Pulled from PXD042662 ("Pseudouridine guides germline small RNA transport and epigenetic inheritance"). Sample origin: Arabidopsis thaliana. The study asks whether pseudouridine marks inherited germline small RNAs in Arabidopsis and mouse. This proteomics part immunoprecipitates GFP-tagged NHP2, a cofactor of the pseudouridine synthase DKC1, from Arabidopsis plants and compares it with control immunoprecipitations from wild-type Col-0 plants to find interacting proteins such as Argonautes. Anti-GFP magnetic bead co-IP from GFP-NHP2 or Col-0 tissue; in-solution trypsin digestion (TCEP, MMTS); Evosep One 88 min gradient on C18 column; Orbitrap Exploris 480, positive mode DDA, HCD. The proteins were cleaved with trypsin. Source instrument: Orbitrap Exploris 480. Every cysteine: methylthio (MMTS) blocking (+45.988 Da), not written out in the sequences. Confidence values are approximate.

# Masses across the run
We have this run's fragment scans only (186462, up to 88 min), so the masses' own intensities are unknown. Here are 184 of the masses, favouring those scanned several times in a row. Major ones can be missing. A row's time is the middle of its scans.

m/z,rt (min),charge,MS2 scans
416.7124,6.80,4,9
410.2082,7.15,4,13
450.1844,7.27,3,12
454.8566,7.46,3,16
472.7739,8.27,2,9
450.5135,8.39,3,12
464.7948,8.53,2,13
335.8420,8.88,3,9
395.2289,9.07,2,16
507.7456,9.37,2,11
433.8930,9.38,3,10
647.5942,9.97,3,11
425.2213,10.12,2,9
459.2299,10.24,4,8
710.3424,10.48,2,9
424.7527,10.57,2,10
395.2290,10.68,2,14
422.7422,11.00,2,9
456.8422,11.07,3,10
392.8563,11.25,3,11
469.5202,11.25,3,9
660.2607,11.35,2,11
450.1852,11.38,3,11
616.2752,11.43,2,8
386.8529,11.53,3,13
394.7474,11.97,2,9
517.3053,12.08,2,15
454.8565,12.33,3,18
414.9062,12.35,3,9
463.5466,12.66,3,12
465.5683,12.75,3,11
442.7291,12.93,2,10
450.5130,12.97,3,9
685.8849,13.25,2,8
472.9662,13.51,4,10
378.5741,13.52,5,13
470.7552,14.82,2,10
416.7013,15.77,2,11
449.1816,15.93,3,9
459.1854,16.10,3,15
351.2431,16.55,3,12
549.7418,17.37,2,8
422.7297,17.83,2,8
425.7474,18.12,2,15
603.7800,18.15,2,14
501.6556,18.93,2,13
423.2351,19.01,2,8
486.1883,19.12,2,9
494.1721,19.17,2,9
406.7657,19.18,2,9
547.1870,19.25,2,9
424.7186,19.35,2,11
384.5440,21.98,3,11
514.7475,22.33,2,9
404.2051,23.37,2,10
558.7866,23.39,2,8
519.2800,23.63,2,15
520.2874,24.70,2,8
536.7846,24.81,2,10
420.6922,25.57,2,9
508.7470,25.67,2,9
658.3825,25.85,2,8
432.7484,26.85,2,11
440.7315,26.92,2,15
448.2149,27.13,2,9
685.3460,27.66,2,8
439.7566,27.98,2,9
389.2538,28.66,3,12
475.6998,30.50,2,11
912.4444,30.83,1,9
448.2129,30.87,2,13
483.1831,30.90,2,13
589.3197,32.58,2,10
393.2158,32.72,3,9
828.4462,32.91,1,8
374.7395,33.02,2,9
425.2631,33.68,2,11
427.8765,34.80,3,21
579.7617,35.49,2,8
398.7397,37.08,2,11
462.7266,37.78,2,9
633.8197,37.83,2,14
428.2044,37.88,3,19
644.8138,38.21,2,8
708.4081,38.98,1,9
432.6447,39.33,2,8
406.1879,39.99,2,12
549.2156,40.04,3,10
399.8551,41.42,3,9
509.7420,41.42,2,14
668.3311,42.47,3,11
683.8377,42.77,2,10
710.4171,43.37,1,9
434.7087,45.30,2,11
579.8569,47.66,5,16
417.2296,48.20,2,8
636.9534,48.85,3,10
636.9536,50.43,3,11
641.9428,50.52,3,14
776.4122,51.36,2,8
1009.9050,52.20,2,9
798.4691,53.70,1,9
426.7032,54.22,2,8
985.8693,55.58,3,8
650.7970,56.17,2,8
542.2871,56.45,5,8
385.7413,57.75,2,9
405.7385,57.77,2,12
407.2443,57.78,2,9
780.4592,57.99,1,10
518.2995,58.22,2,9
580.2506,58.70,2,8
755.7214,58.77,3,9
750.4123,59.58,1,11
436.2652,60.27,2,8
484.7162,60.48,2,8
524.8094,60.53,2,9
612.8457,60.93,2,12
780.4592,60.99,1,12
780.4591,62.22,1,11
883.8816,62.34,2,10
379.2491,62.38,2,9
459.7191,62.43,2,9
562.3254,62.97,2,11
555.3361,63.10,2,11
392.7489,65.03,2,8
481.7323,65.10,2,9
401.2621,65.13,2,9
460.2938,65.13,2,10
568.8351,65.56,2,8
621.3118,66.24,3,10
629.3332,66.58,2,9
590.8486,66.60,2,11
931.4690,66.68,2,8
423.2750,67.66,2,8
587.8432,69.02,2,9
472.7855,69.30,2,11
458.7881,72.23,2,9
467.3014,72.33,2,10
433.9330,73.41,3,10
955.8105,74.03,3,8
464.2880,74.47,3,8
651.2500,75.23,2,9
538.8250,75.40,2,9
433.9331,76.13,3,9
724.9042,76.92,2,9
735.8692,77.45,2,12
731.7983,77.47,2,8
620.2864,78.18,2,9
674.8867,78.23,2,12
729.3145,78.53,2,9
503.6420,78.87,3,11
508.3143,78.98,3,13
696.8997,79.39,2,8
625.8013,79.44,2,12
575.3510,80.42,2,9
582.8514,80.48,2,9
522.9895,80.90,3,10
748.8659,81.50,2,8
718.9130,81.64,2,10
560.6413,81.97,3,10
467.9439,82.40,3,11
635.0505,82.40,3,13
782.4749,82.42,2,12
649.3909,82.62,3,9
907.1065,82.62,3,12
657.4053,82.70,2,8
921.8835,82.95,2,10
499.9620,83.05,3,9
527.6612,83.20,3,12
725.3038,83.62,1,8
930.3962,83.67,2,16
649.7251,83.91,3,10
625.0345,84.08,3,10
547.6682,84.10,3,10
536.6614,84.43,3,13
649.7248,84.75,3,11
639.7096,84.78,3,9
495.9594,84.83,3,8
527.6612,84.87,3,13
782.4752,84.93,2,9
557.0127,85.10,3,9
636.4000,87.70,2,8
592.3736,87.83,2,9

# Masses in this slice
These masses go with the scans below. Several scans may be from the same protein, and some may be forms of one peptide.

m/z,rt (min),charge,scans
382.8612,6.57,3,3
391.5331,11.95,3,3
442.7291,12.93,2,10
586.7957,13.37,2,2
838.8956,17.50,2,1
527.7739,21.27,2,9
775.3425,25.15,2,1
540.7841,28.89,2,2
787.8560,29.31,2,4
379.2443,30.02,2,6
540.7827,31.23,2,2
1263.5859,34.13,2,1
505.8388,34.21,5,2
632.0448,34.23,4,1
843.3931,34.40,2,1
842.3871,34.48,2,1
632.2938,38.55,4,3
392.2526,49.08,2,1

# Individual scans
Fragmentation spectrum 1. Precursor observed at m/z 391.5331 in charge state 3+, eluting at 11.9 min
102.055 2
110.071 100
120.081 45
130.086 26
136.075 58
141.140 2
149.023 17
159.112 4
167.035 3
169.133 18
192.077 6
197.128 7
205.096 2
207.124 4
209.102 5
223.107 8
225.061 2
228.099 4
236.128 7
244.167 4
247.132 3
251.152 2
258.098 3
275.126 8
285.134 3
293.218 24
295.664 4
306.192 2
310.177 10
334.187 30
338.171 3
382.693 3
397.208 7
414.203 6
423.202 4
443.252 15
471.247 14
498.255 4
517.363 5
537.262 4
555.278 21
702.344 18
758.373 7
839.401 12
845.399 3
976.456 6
Likeliest peptide: (+26.02)-VAHHFGTSYK
Est. probability: 0.90
Protein: SH3 domain-containing protein 1 (SH3P1, Q9C865)
Identified fragments: 310.177 (y(2)), 397.208 (y(3)), 498.255 (y(4)), 555.278 (y(5)), 702.344 (y(6)), 839.401 (y(7)), 976.456 (y(8)), 197.128 (b(2)), 334.187 (b(3)), 471.247 (b(4)), 236.128 (b(4)^2), 338.171 (b(6)^2), 130.086 (y(1)-17), 537.262 (y(5)-18), 758.373 (b(7)-18), 845.399 (b(8)-18), 423.202 (b(8)-18^2), 169.133 (a(2)), 306.192 (a(3)), 443.252 (a(4)), 205.096 (FG internal), 209.102 (AH internal), 247.132 (HH-28 internal), 275.126 (HH internal), 285.134 (HF internal), 110.071 (Imm-H), 120.081 (Imm-F), 136.075 (Imm-Y)

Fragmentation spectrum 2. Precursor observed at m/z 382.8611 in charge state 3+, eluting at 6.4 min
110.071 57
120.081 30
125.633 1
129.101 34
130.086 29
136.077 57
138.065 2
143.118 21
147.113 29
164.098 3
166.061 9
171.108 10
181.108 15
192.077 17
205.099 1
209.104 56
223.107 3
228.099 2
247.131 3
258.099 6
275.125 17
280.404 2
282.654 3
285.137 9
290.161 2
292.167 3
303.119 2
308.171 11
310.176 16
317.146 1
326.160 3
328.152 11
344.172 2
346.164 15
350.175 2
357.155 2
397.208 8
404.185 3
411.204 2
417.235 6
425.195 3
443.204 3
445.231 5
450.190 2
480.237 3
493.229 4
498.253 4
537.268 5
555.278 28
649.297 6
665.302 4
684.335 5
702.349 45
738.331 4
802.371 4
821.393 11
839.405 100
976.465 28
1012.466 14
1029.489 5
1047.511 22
Relative to scan 1, this peptide measures about 26.02 Da lighter. Recurring here: that scan's y(2), y(3), y(4), y(5), y(6), y(7) and y(8). Moved by the same mass: scan 1's b(3) to 308.171, b(4) to 445.231.
Likeliest peptide: VAHHFGTSYK
Est. probability: 0.99
Protein: SH3 domain-containing protein 1 (SH3P1, Q9C865)
Identified fragments: 147.113 (y(1)), 310.176 (y(2)), 397.208 (y(3)), 498.253 (y(4)), 555.278 (y(5)), 702.349 (y(6)), 839.405 (y(7)), 976.465 (y(8)), 326.160 (y(8)^3), 308.171 (b(3)), 445.231 (b(4)), 129.101 (y(1)-18), 130.086 (y(1)-17), 292.167 (y(2)-18), 537.268 (y(5)-18), 684.335 (y(6)-18), 821.393 (y(7)-18), 411.204 (y(7)-18^2), 1029.489 (y(9)-18), 290.161 (b(3)-18), 143.118 (a(2)), 417.235 (a(4)), 181.108 (AH-28 internal), 205.099 (FG internal), 209.104 (AH internal), 247.131 (HH-28 internal), 275.125 (HH internal), 285.137 (HF internal), 346.164 (AHH internal), 443.204 (HFGT internal), 493.229 (AHHF internal), 110.071 (Imm-H), 120.081 (Imm-F), 136.077 (Imm-Y)

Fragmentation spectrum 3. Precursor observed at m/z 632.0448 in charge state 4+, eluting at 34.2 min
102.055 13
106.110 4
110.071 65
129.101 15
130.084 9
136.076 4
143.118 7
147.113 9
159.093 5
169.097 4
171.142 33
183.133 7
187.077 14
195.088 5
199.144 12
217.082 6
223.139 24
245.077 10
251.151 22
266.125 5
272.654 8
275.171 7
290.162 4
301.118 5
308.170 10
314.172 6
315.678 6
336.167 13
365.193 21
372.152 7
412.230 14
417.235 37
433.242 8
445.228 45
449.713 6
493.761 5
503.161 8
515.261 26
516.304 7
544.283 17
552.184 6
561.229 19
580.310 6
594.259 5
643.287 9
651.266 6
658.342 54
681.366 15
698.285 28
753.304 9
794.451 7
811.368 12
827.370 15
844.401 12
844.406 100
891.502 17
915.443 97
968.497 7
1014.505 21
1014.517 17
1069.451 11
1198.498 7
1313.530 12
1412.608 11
Likeliest peptide: HLGHVNADAVVVDEEELHCHQK
Est. probability: 0.99
Protein: SH3 domain-containing protein 1 (SH3P1, Q9C865)
Identified fragments: 147.113 (y(1)), 275.171 (y(2)), 412.230 (y(3)), 561.229 (y(4)), 698.285 (y(5)), 811.368 (y(6)), 1069.451 (y(8)), 1198.498 (y(9)), 1313.530 (y(10)), 1412.608 (y(11)), 251.151 (b(2)), 308.170 (b(3)), 445.228 (b(4)), 272.654 (b(5)^2), 658.342 (b(6)), 365.193 (b(7)^2), 844.406 (b(8)), 915.443 (b(9)), 1014.517 (b(10)), 129.101 (y(1)-18), 130.084 (y(1)-17), 290.162 (b(3)-18), 827.370 (b(8)-17), 449.713 (b(9)-17^2), 417.235 (a(4)), 195.088 (GH internal), 199.144 (VV internal), 217.082 (DE-28 internal), 245.077 (DE internal), 266.125 (HQ internal), 314.172 (VVD internal), 372.152 (NADA internal), 503.161 (DEEE internal), 552.184 (HCHQ internal), 102.055 (Imm-E), 110.071 (Imm-H)

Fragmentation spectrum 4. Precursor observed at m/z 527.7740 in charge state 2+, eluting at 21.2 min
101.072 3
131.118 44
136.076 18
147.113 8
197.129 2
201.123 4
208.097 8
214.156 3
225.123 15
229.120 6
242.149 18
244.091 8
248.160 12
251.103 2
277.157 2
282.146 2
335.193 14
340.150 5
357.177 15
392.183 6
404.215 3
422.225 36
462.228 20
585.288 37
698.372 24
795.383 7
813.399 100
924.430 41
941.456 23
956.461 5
Likeliest peptide: LQDLYSSTK
Est. probability: 0.99
Protein: SH3 domain-containing protein 1 (SH3P1, Q9C865)
Identified fragments: 147.113 (y(1)), 248.160 (y(2)), 335.193 (y(3)), 422.225 (y(4)), 585.288 (y(5)), 698.372 (y(6)), 813.399 (y(7)), 941.456 (y(8)), 242.149 (b(2)), 357.177 (b(3)), 404.215 (y(4)-18), 795.383 (y(7)-18), 924.430 (y(8)-17), 462.228 (y(8)-18^2), 225.123 (b(2)-17), 340.150 (b(3)-17), 214.156 (a(2)), 201.123 (DL-28 internal), 229.120 (DL internal), 244.091 (QD internal), 251.103 (YS internal), 277.157 (LY internal), 392.183 (DLY internal), 101.072 (Imm-Q), 136.076 (Imm-Y)

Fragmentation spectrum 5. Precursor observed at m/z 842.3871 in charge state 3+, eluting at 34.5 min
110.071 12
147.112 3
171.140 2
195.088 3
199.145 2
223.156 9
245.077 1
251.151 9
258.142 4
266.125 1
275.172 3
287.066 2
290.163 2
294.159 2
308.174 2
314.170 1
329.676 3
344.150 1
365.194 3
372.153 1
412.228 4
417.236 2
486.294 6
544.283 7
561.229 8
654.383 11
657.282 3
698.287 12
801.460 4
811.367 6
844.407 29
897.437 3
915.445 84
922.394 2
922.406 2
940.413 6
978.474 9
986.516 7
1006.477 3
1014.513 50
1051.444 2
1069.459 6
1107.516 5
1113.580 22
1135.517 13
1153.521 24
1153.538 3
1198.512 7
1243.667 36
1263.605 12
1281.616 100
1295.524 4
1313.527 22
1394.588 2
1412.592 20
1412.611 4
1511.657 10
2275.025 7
Same neutral mass as scan 3, at another charge and at about the same time. Recurring here: that scan's y(3), y(4), y(5), y(6), y(8), y(9), y(10) and y(11).
Likeliest peptide: HLGHVNADAVVVDEEELHCHQK
Est. probability: 0.90
Protein: SH3 domain-containing protein 1 (SH3P1, Q9C865)
Identified fragments: 147.112 (y(1)), 275.172 (y(2)), 412.228 (y(3)), 561.229 (y(4)), 698.287 (y(5)), 811.367 (y(6)), 940.413 (y(7)), 1069.459 (y(8)), 1198.512 (y(9)), 1313.527 (y(10)), 1412.592 (y(11)), 1511.657 (y(12)), 2275.025 (y(20)), 251.151 (b(2)), 308.174 (b(3)), 329.676 (b(6)^2), 365.194 (b(7)^2), 844.407 (b(8)), 915.445 (b(9)), 1014.513 (b(10)), 1113.580 (b(11)), 258.142 (y(2)-17), 922.406 (y(7)-18), 1051.444 (y(8)-18), 1295.524 (y(10)-18), 1394.588 (y(11)-18), 290.163 (b(3)-18), 897.437 (b(9)-18), 223.156 (a(2)), 986.516 (a(10)), 195.088 (GH internal), 199.145 (VV internal), 245.077 (DE internal), 266.125 (HQ internal), 287.066 (HC internal), 294.159 (GHV internal), 314.170 (VVD internal), 372.153 (NADA internal), 110.071 (Imm-H)

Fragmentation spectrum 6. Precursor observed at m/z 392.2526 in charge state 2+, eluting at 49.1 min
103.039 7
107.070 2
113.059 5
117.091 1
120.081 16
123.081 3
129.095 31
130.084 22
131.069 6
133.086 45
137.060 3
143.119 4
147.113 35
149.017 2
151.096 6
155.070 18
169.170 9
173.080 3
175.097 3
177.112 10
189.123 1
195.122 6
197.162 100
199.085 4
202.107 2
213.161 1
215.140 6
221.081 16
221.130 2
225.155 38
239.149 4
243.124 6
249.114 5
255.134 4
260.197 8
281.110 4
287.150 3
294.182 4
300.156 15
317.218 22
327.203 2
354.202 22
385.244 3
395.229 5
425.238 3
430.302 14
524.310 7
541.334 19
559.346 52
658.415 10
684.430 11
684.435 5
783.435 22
Likeliest peptide: (+26.02)-VVEIGLK
Est. probability: 0.85
Other candidates: other (prob. 0.15)
Protein: SH3 domain-containing protein 1 (SH3P1, Q9C865)
Identified fragments: 147.113 (y(1)), 260.197 (y(2)), 317.218 (y(3)), 430.302 (y(4)), 559.346 (y(5)), 658.415 (y(6)), 354.202 (b(3)), 524.310 (b(5)), 130.084 (y(1)-17), 541.334 (y(5)-18), 197.162 (a(2)), 300.156 (EIG internal)

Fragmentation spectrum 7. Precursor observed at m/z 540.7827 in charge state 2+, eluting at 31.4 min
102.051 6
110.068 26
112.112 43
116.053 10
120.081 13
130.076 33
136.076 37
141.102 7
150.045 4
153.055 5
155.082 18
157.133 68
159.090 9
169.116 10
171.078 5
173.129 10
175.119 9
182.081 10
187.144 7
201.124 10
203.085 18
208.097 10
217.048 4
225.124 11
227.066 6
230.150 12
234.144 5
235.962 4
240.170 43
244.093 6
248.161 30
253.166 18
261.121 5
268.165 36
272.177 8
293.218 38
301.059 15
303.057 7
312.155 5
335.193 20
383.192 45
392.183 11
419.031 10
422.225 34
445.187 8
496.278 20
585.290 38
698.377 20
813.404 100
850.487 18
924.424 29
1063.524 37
Compared with scan 4, the neutral mass is about 26.02 Da heavier. The peaks in common include that scan's y(2), y(3), y(4), y(5), y(6) and y(7). Shifted by that mass: that scan's b(2) to 268.165, b(3) to 383.192.
Likeliest peptide: (+26.02)-LQDLYSSTK
Est. probability: 0.90
Protein: SH3 domain-containing protein 1 (SH3P1, Q9C865)
Identified fragments: 248.161 (y(2)), 335.193 (y(3)), 422.225 (y(4)), 585.290 (y(5)), 698.377 (y(6)), 813.404 (y(7)), 268.165 (b(2)), 383.192 (b(3)), 496.278 (b(4)), 230.150 (y(2)-18), 924.424 (y(8)-17), 112.112 (a(1)), 240.170 (a(2)), 244.093 (QD internal), 392.183 (DLY internal), 136.076 (Imm-Y)

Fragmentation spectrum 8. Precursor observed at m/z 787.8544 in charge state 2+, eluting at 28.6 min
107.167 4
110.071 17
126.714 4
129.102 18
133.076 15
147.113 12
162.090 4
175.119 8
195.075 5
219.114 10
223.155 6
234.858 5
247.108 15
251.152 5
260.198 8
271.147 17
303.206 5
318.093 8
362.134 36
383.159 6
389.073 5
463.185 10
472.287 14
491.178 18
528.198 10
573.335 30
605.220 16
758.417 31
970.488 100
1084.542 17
Likeliest peptide: (+26.02)-YGDENPDANTPLSR
Est. probability: 0.90
Protein: SH3 domain-containing protein 1 (SH3P1, Q9C865)
Identified fragments: 175.119 (y(1)), 472.287 (y(4)), 573.335 (y(5)), 758.417 (y(7)), 970.488 (y(9)), 1084.542 (y(10)), 247.108 (b(2)), 362.134 (b(3)), 491.178 (b(4)), 605.220 (b(5)), 162.090 (a(1)), 219.114 (a(2)), 463.185 (a(4))

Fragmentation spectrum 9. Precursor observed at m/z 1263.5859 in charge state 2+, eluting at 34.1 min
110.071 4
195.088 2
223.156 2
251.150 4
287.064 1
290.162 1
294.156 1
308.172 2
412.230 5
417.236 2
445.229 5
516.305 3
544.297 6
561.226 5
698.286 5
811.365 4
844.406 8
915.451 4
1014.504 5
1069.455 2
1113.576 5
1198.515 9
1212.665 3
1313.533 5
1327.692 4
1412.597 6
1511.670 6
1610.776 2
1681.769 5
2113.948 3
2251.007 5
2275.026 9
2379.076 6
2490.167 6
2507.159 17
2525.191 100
Likeliest peptide: HLGHVNADAVVVDEEELHCHQK at M+1
Est. probability: 0.99
Protein: SH3 domain-containing protein 1 (SH3P1, Q9C865)
Identified fragments: 412.230 (y(3)), 561.226 (y(4)), 698.286 (y(5)), 811.365 (y(6)), 1069.455 (y(8)), 1198.515 (y(9)), 1313.533 (y(10)), 1412.597 (y(11)), 1511.670 (y(12)), 1681.769 (y(14)), 2275.026 (y(20)), 251.150 (b(2)), 308.172 (b(3)), 445.229 (b(4)), 544.297 (b(5)), 844.406 (b(8)), 915.451 (b(9)), 1014.504 (b(10)), 1113.576 (b(11)), 1212.665 (b(12)), 1327.692 (b(13)), 2113.948 (b(19)), 2251.007 (b(20)), 2379.076 (b(21)), 290.162 (b(3)-18), 223.156 (a(2)), 417.236 (a(4)), 516.305 (a(5)), 195.088 (GH internal), 287.064 (HC internal), 294.156 (GHV internal), 110.071 (Imm-H)

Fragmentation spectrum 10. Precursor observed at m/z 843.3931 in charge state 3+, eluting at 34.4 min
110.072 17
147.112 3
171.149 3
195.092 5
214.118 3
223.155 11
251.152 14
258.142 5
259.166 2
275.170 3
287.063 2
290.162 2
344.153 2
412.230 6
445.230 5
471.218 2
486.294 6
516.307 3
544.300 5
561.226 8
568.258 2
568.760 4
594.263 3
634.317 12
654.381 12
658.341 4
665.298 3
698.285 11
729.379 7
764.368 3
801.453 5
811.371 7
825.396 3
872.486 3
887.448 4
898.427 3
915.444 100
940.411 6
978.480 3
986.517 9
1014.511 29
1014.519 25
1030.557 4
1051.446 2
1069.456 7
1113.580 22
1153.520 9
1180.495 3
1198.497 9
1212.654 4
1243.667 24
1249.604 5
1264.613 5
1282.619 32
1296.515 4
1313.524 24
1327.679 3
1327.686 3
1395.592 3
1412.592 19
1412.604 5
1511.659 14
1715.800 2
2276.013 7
Likeliest peptide: HLGHVNADAVVVDEEELHCHQK at M+3
Est. probability: 0.99
Protein: SH3 domain-containing protein 1 (SH3P1, Q9C865)
Identified fragments: 147.112 (y(1)), 275.170 (y(2)), 412.230 (y(3)), 561.226 (y(4)), 698.285 (y(5)), 811.371 (y(6)), 940.411 (y(7)), 1069.456 (y(8)), 1198.497 (y(9)), 1313.524 (y(10)), 1412.592 (y(11)), 1511.659 (y(12)), 251.152 (b(2)), 445.230 (b(4)), 544.300 (b(5)), 658.341 (b(6)), 729.379 (b(7)), 915.444 (b(9)), 1014.511 (b(10)), 1113.580 (b(11)), 1212.654 (b(12)), 1327.679 (b(13)), 258.142 (y(2)-17), 1051.446 (y(8)-18), 1180.495 (y(9)-18), 290.162 (b(3)-18), 223.155 (a(2)), 516.307 (a(5)), 887.448 (a(9)), 986.517 (a(10)), 214.118 (VN internal), 287.063 (HC internal), 110.072 (Imm-H)

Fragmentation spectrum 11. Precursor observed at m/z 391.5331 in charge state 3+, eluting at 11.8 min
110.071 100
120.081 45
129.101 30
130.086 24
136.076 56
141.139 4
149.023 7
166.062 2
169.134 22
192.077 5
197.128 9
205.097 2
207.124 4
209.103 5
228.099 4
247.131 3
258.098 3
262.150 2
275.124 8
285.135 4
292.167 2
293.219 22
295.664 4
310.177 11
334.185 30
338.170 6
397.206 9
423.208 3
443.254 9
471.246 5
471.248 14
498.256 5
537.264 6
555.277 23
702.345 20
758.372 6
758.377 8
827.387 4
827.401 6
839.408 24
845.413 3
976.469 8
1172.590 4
Same precursor as scan 1 and at about the same time. The peaks in common include that scan's b(6)^2, y(2), y(3), y(4), y(5), y(6), y(7) and y(8).
Likeliest peptide: (+26.02)-VAHHFGTSYK
Est. probability: 0.85
Other candidates: other (prob. 0.15)
Protein: SH3 domain-containing protein 1 (SH3P1, Q9C865)
Identified fragments: 310.177 (y(2)), 397.206 (y(3)), 498.256 (y(4)), 555.277 (y(5)), 702.345 (y(6)), 839.408 (y(7)), 976.469 (y(8)), 197.128 (b(2)), 334.185 (b(3)), 471.246 (b(4)), 338.170 (b(6)^2), 129.101 (y(1)-18), 130.086 (y(1)-17), 292.167 (y(2)-18), 537.264 (y(5)-18), 758.372 (b(7)-18), 845.413 (b(8)-18), 423.208 (b(8)-18^2), 169.134 (a(2)), 443.254 (a(4)), 1172.590 (p), 205.097 (FG internal), 209.103 (AH internal), 247.131 (HH-28 internal), 275.124 (HH internal), 285.135 (HF internal), 110.071 (Imm-H), 120.081 (Imm-F), 136.076 (Imm-Y)

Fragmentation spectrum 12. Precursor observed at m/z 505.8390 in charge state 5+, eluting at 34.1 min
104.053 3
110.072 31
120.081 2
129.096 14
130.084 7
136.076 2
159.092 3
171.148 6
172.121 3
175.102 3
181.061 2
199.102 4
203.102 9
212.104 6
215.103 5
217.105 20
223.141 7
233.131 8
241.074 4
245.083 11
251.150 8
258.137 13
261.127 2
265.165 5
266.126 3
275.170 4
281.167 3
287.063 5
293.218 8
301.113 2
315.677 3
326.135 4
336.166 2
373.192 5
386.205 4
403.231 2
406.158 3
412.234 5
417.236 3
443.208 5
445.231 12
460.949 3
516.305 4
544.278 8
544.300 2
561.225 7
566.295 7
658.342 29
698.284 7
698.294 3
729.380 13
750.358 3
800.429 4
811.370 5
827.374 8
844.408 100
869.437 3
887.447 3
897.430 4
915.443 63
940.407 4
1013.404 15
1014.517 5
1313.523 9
The same neutral mass as scan 3, at another charge and at about the same time. The peaks in common include scan 3's b(9), b(10), y(2), y(3), y(4), y(5), y(6) and y(10).
Likeliest peptide: HLGHVNADAVVVDEEELHCHQK
Est. probability: 0.99
Protein: SH3 domain-containing protein 1 (SH3P1, Q9C865)
Identified fragments: 275.170 (y(2)), 412.234 (y(3)), 561.225 (y(4)), 698.284 (y(5)), 811.370 (y(6)), 940.407 (y(7)), 1313.523 (y(10)), 251.150 (b(2)), 445.231 (b(4)), 544.300 (b(5)), 658.342 (b(6)), 729.380 (b(7)), 844.408 (b(8)), 915.443 (b(9)), 1014.517 (b(10)), 130.084 (y(1)-17), 827.374 (b(8)-17), 897.430 (b(9)-18), 417.236 (a(4)), 516.305 (a(5)), 887.447 (a(9)), 215.103 (VD internal), 266.126 (HQ internal), 287.063 (HC internal), 301.113 (NAD internal), 110.072 (Imm-H)

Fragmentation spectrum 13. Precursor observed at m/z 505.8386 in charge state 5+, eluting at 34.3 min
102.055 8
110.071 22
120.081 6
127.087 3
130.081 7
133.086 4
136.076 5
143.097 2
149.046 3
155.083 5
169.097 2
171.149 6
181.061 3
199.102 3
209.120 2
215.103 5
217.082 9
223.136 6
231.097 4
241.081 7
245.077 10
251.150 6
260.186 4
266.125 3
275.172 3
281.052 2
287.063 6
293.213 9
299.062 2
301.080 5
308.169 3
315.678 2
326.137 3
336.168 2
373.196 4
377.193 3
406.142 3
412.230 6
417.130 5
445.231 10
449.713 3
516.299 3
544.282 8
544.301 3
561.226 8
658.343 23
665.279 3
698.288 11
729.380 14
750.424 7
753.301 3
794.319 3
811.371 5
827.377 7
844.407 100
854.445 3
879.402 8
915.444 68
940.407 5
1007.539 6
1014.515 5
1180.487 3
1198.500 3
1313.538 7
Same precursor as scan 12 and at about the same time. Recurring here: that scan's b(10), y(2), y(3), y(4), y(5), y(6), y(7) and y(10).
Likeliest peptide: HLGHVNADAVVVDEEELHCHQK
Est. probability: 0.99
Protein: SH3 domain-containing protein 1 (SH3P1, Q9C865)
Identified fragments: 275.172 (y(2)), 412.230 (y(3)), 561.226 (y(4)), 698.288 (y(5)), 811.371 (y(6)), 940.407 (y(7)), 1198.500 (y(9)), 1313.538 (y(10)), 251.150 (b(2)), 308.169 (b(3)), 445.231 (b(4)), 544.301 (b(5)), 658.343 (b(6)), 729.380 (b(7)), 844.407 (b(8)), 915.444 (b(9)), 1014.515 (b(10)), 1180.487 (y(9)-18), 827.377 (b(8)-17), 449.713 (b(9)-17^2), 215.103 (VD internal), 217.082 (DE-28 internal), 245.077 (DE internal), 266.125 (HQ internal), 287.063 (HC internal), 102.055 (Imm-E), 110.071 (Imm-H)

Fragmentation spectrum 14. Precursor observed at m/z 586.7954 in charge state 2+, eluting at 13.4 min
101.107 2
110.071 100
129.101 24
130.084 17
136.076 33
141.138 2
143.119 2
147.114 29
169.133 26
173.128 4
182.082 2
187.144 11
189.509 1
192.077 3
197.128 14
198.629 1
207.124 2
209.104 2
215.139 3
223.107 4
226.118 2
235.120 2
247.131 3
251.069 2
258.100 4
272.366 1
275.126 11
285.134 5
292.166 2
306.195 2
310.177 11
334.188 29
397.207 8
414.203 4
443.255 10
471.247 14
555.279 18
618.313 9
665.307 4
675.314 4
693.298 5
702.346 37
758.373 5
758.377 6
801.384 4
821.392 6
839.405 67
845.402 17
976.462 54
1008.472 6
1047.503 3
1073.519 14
Same neutral mass as scan 1, at another charge. Recurring here: that scan's b(3), b(4), y(2), y(3), y(5), y(6), y(7) and y(8).
Likeliest peptide: (+26.02)-VAHHFGTSYK
Est. probability: 0.90
Protein: SH3 domain-containing protein 1 (SH3P1, Q9C865)
Identified fragments: 147.114 (y(1)), 310.177 (y(2)), 397.207 (y(3)), 555.279 (y(5)), 702.346 (y(6)), 839.405 (y(7)), 976.462 (y(8)), 1047.503 (y(9)), 197.128 (b(2)), 334.188 (b(3)), 471.247 (b(4)), 618.313 (b(5)), 129.101 (y(1)-18), 130.084 (y(1)-17), 292.166 (y(2)-18), 821.392 (y(7)-18), 758.373 (b(7)-18), 845.402 (b(8)-18), 1008.472 (b(9)-18), 169.133 (a(2)), 306.195 (a(3)), 209.104 (AH internal), 247.131 (HH-28 internal), 275.126 (HH internal), 285.134 (HF internal), 101.107 (Imm-K), 110.071 (Imm-H), 136.076 (Imm-Y)

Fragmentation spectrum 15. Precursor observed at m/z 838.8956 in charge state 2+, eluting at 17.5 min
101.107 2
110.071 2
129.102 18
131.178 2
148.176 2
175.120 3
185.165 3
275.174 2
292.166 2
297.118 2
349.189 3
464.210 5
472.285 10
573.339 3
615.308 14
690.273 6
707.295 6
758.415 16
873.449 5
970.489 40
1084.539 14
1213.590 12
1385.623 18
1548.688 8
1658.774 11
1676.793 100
Against scan 8, the neutral mass is about 102.08 Da heavier. Shared peaks include scan 8's y(1), y(4), y(5), y(7), y(9) and y(10). Shifted by that mass: that scan's b(2) to 349.189 (b(3) here), b(3) to 464.210 (b(4) here), b(5) to 707.295 (b(6) here).
Likeliest peptide: KYGDENPDANTPLSR
Est. probability: 0.99
Protein: SH3 domain-containing protein 1 (SH3P1, Q9C865)
Identified fragments: 175.120 (y(1)), 472.285 (y(4)), 573.339 (y(5)), 758.415 (y(7)), 873.449 (y(8)), 970.489 (y(9)), 1084.539 (y(10)), 1213.590 (y(11)), 1385.623 (y(13)), 1548.688 (y(14)), 292.166 (b(2)), 349.189 (b(3)), 464.210 (b(4)), 707.295 (b(6)), 690.273 (b(6)-17), 101.107 (a(1)), 1676.793 (p)

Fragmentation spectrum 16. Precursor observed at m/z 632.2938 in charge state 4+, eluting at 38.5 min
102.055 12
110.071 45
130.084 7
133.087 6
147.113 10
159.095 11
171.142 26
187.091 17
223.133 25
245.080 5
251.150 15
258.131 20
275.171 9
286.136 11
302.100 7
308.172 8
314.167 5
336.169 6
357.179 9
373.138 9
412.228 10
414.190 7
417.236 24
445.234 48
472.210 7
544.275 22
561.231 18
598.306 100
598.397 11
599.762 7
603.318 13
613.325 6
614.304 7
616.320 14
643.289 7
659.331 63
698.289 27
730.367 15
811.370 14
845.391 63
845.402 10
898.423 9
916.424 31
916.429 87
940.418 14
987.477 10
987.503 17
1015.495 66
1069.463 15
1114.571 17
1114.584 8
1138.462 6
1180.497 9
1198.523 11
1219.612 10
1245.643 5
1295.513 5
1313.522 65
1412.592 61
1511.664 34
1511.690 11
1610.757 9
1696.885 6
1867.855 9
Compared with scan 12, the neutral mass is about 0.99 Da heavier. The peaks in common include scan 12's b(4), y(2), y(3), y(4), y(5), y(6), y(7) and y(10). Shifted by that mass: scan 12's b(6) to 659.331, b(7) to 730.367, b(8) to 845.391, b(9) to 916.429, b(10) to 1015.495.
Likeliest peptide: HLGHVN(+0.98)ADAVVVDEEELHCHQK
Est. probability: 0.98
Protein: SH3 domain-containing protein 1 (SH3P1, Q9C865)
Identified fragments: 147.113 (y(1)), 275.171 (y(2)), 412.228 (y(3)), 561.231 (y(4)), 698.289 (y(5)), 811.370 (y(6)), 940.418 (y(7)), 1069.463 (y(8)), 599.762 (y(9)^2), 1313.522 (y(10)), 1412.592 (y(11)), 1511.664 (y(12)), 1610.757 (y(13)), 1867.855 (y(16)), 251.150 (b(2)), 308.172 (b(3)), 445.234 (b(4)), 659.331 (b(6)), 730.367 (b(7)), 845.391 (b(8)), 916.429 (b(9)), 1015.495 (b(10)), 1114.571 (b(11)), 1180.497 (y(9)-18), 1295.513 (y(10)-18), 357.179 (b(7)-17^2), 414.190 (b(8)-18^2), 898.423 (b(9)-18), 598.306 (b(12)-18^2), 417.236 (a(4)), 987.503 (a(10)), 302.100 (N(+0.98)AD internal), 373.138 (N(+0.98)ADA internal), 102.055 (Imm-E), 110.071 (Imm-H)

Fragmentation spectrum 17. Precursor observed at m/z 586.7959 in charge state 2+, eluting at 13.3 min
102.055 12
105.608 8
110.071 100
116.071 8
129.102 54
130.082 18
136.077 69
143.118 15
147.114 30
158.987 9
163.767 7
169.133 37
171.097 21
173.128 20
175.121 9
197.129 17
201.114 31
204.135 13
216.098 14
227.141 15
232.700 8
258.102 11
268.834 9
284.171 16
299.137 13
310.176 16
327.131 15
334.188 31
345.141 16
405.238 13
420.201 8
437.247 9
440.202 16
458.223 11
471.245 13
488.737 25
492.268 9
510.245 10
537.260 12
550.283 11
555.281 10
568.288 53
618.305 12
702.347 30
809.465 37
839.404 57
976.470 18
The same neutral mass as scan 1, at another charge. Recurring here: that scan's b(2), b(3), b(4), y(2), y(5), y(6), y(7) and y(8).
Likeliest peptide: (+26.02)-VAHHFGTSYK
Est. probability: 0.80
Other candidates: other (prob. 0.20)
Protein: SH3 domain-containing protein 1 (SH3P1, Q9C865), if the peptide is right
Identified fragments: 147.114 (y(1)), 310.176 (y(2)), 555.281 (y(5)), 702.347 (y(6)), 839.404 (y(7)), 420.201 (y(7)^2), 976.470 (y(8)), 488.737 (y(8)^2), 197.129 (b(2)), 334.188 (b(3)), 471.245 (b(4)), 618.305 (b(5)), 129.102 (y(1)-18), 537.260 (y(5)-18), 169.133 (a(2)), 110.071 (Imm-H), 136.077 (Imm-Y)

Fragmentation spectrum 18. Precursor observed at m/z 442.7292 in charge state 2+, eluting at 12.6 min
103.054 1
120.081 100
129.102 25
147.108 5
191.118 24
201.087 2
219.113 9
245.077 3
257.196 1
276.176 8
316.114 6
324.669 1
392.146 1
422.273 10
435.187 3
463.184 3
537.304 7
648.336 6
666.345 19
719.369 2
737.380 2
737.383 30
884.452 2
Likeliest peptide: FAEDFKK
Est. probability: 0.99
Protein: SH3 domain-containing protein 1 (SH3P1, Q9C865)
Identified fragments: 422.273 (y(3)), 537.304 (y(4)), 666.345 (y(5)), 737.383 (y(6)), 219.113 (b(2)), 463.184 (b(4)), 129.102 (y(1)-18), 257.196 (y(2)-18), 648.336 (y(5)-18), 324.669 (y(5)-18^2), 719.369 (y(6)-18), 191.118 (a(2)), 435.187 (a(4)), 884.452 (p), 201.087 (AE internal), 245.077 (ED internal), 316.114 (AED internal), 392.146 (EDF internal), 120.081 (Imm-F)

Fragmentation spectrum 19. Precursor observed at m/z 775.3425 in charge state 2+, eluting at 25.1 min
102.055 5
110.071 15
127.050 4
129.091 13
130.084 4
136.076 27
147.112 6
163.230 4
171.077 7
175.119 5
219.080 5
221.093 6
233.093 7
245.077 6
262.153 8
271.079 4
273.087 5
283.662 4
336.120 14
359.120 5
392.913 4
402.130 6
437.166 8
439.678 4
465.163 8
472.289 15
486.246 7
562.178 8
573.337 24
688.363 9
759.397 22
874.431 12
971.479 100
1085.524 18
Compared with scan 8, the neutral mass is about 25.02 Da lighter. Recurring here: scan 8's y(1), y(4) and y(5).
Likeliest peptide: YGDENPDAN(+0.98)TPLSR
Est. probability: 0.99
Protein: SH3 domain-containing protein 1 (SH3P1, Q9C865)
Identified fragments: 175.119 (y(1)), 262.153 (y(2)), 472.289 (y(4)), 573.337 (y(5)), 688.363 (y(6)), 759.397 (y(7)), 874.431 (y(8)), 971.479 (y(9)), 486.246 (y(9)^2), 1085.524 (y(10)), 221.093 (b(2)), 336.120 (b(3)), 465.163 (b(4)), 562.178 (b(5)-17), 437.166 (a(4)), 245.077 (DE internal), 359.120 (DEN internal), 102.055 (Imm-E), 136.076 (Imm-Y)

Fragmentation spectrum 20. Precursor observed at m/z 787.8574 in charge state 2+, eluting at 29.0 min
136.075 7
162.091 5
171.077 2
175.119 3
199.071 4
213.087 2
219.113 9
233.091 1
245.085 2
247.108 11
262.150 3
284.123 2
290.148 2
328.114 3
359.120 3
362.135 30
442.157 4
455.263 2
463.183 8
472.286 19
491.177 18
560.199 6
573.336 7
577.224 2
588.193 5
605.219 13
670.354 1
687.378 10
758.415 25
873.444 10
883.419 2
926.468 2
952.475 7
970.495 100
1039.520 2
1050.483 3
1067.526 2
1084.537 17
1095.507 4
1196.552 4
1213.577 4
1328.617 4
The same precursor as scan 8 and at about the same time. The peaks in common include scan 8's b(4), b(5), y(1), y(4), y(5), y(7), y(9) and y(10).
Likeliest peptide: (+26.02)-YGDENPDANTPLSR
Est. probability: 0.85
Other candidates: other (prob. 0.15)
Protein: SH3 domain-containing protein 1 (SH3P1, Q9C865)
Identified fragments: 175.119 (y(1)), 262.150 (y(2)), 472.286 (y(4)), 573.336 (y(5)), 687.378 (y(6)), 758.415 (y(7)), 873.444 (y(8)), 970.495 (y(9)), 1084.537 (y(10)), 1213.577 (y(11)), 1328.617 (y(12)), 247.108 (b(2)), 362.135 (b(3)), 491.177 (b(4)), 605.219 (b(5)), 455.263 (y(4)-17), 670.354 (y(6)-17), 1196.552 (y(11)-17), 588.193 (b(5)-17), 162.091 (a(1)), 219.113 (a(2)), 463.183 (a(4)), 577.224 (a(5)), 213.087 (PD internal), 284.123 (PDA internal), 359.120 (DEN internal), 136.075 (Imm-Y)

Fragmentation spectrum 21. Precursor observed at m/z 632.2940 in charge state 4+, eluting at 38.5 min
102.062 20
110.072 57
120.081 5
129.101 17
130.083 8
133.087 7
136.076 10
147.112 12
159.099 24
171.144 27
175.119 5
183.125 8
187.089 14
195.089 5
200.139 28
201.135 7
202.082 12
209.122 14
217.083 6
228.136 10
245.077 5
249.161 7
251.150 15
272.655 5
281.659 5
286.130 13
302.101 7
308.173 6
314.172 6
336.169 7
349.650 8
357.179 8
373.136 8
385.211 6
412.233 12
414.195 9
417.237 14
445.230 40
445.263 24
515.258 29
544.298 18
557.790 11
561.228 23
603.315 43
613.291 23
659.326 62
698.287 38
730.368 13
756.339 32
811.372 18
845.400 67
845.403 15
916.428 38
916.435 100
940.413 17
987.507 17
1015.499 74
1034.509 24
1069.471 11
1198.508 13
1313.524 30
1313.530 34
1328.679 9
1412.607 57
Same precursor as scan 16 and at about the same time. Recurring here: that scan's y(3), y(4), y(5), y(6), y(7), y(8), y(10) and y(11).
Likeliest peptide: HLGHVN(+0.98)ADAVVVDEEELHCHQK
Est. probability: 0.99
Protein: SH3 domain-containing protein 1 (SH3P1, Q9C865)
Identified fragments: 147.112 (y(1)), 412.233 (y(3)), 561.228 (y(4)), 698.287 (y(5)), 349.650 (y(5)^2), 811.372 (y(6)), 940.413 (y(7)), 1069.471 (y(8)), 1198.508 (y(9)), 1313.524 (y(10)), 1412.607 (y(11)), 756.339 (y(12)^2), 251.150 (b(2)), 308.173 (b(3)), 445.230 (b(4)), 544.298 (b(5)), 272.655 (b(5)^2), 659.326 (b(6)), 730.368 (b(7)), 845.400 (b(8)), 916.428 (b(9)), 1015.499 (b(10)), 557.790 (b(11)^2), 1328.679 (b(13)), 129.101 (y(1)-18), 357.179 (b(7)-17^2), 414.195 (b(8)-18^2), 417.237 (a(4)), 987.507 (a(10)), 195.089 (GH internal), 217.083 (DE-28 internal), 245.077 (DE internal), 302.101 (N(+0.98)AD internal), 314.172 (VVD internal), 373.136 (N(+0.98)ADA internal), 385.211 (DAVV internal), 110.072 (Imm-H)

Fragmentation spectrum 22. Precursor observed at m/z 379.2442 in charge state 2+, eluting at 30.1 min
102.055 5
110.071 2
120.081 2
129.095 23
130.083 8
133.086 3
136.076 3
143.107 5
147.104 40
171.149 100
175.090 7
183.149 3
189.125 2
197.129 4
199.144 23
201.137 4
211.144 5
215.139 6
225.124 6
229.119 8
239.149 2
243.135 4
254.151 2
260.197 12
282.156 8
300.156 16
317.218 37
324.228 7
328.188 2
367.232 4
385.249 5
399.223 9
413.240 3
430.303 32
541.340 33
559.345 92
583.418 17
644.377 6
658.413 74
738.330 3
Against scan 6, this peptide measures about 26.02 Da lighter. The peaks in common include scan 6's y(2), y(3), y(4), y(5) and y(6). Moved by the same mass: that scan's b(3) to 328.188.
Likeliest peptide: VVEIGLK
Est. probability: 0.99
Protein: SH3 domain-containing protein 1 (SH3P1, Q9C865)
Identified fragments: 260.197 (y(2)), 317.218 (y(3)), 430.303 (y(4)), 559.345 (y(5)), 658.413 (y(6)), 199.144 (b(2)), 328.188 (b(3)), 541.340 (y(5)-18), 171.149 (a(2)), 215.139 (EI-28 internal), 225.124 (EI-18 internal), 229.119 (VE internal), 243.135 (EI internal), 300.156 (EIG internal), 399.223 (VEIG internal), 413.240 (EIGL internal), 102.055 (Imm-E)

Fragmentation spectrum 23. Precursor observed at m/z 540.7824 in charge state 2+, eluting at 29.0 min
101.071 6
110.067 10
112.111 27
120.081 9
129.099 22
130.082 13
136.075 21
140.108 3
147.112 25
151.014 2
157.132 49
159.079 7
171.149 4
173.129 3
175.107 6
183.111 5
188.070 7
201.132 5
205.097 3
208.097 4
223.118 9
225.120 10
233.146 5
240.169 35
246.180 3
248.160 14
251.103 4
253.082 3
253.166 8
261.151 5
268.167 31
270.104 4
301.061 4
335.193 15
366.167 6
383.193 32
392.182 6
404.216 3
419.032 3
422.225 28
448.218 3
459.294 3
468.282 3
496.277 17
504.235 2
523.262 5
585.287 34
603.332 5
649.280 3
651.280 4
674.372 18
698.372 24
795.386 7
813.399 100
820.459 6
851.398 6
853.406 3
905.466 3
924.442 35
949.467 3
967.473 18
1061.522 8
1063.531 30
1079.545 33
The same precursor as scan 7, but 2 min earlier. Recurring here: that scan's b(3), b(4), y(2), y(3), y(4), y(5), y(6) and y(7).
Likeliest peptide: (+26.02)-LQDLYSSTK
Est. probability: 0.75
Other candidates: other (prob. 0.25)
Protein: SH3 domain-containing protein 1 (SH3P1, Q9C865), if the peptide is right
Identified fragments: 147.112 (y(1)), 248.160 (y(2)), 335.193 (y(3)), 422.225 (y(4)), 585.287 (y(5)), 698.372 (y(6)), 813.399 (y(7)), 140.108 (b(1)), 268.167 (b(2)), 383.193 (b(3)), 496.277 (b(4)), 404.216 (y(4)-18), 795.386 (y(7)-18), 366.167 (b(3)-17), 112.111 (a(1)), 240.169 (a(2)), 468.282 (a(4)), 251.103 (YS internal), 392.182 (DLY internal), 101.071 (Imm-Q), 136.075 (Imm-Y)

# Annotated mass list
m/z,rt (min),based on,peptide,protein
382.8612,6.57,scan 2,VAHHFGTSYK,SH3P1
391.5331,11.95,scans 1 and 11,(+26.02)-VAHHFGTSYK,SH3P1
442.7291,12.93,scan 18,FAEDFKK,SH3P1
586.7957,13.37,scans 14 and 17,(+26.02)-VAHHFGTSYK,SH3P1
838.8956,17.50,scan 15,KYGDENPDANTPLSR,SH3P1
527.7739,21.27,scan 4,LQDLYSSTK,SH3P1
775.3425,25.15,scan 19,YGDENPDAN(+0.98)TPLSR,SH3P1
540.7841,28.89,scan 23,(+26.02)-LQDLYSSTK (uncertain),"SH3P1, if the peptide is right"
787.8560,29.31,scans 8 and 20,(+26.02)-YGDENPDANTPLSR,SH3P1
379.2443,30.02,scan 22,VVEIGLK,SH3P1
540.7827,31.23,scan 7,(+26.02)-LQDLYSSTK,SH3P1
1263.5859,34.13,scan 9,HLGHVNADAVVVDEEELHCHQK at M+1,SH3P1
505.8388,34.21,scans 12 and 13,HLGHVNADAVVVDEEELHCHQK,SH3P1
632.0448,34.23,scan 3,HLGHVNADAVVVDEEELHCHQK,SH3P1
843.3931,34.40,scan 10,HLGHVNADAVVVDEEELHCHQK at M+3,SH3P1
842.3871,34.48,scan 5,HLGHVNADAVVVDEEELHCHQK,SH3P1
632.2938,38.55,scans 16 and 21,HLGHVN(+0.98)ADAVVVDEEELHCHQK,SH3P1
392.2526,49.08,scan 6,(+26.02)-VVEIGLK,SH3P1

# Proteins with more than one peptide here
- Scans 1, 2, 3, 4, 5, 6, 7, 8, 9, 10, 11, 12, 13, 14, 15, 16, 18, 19, 20, 21 and 22: 7 peptides of SH3 domain-containing protein 1 (SH3P1, Q9C865). These scans cover residues 25-55 and 78-115 of its 439 residues. Scans 17 and 23 may belong here too.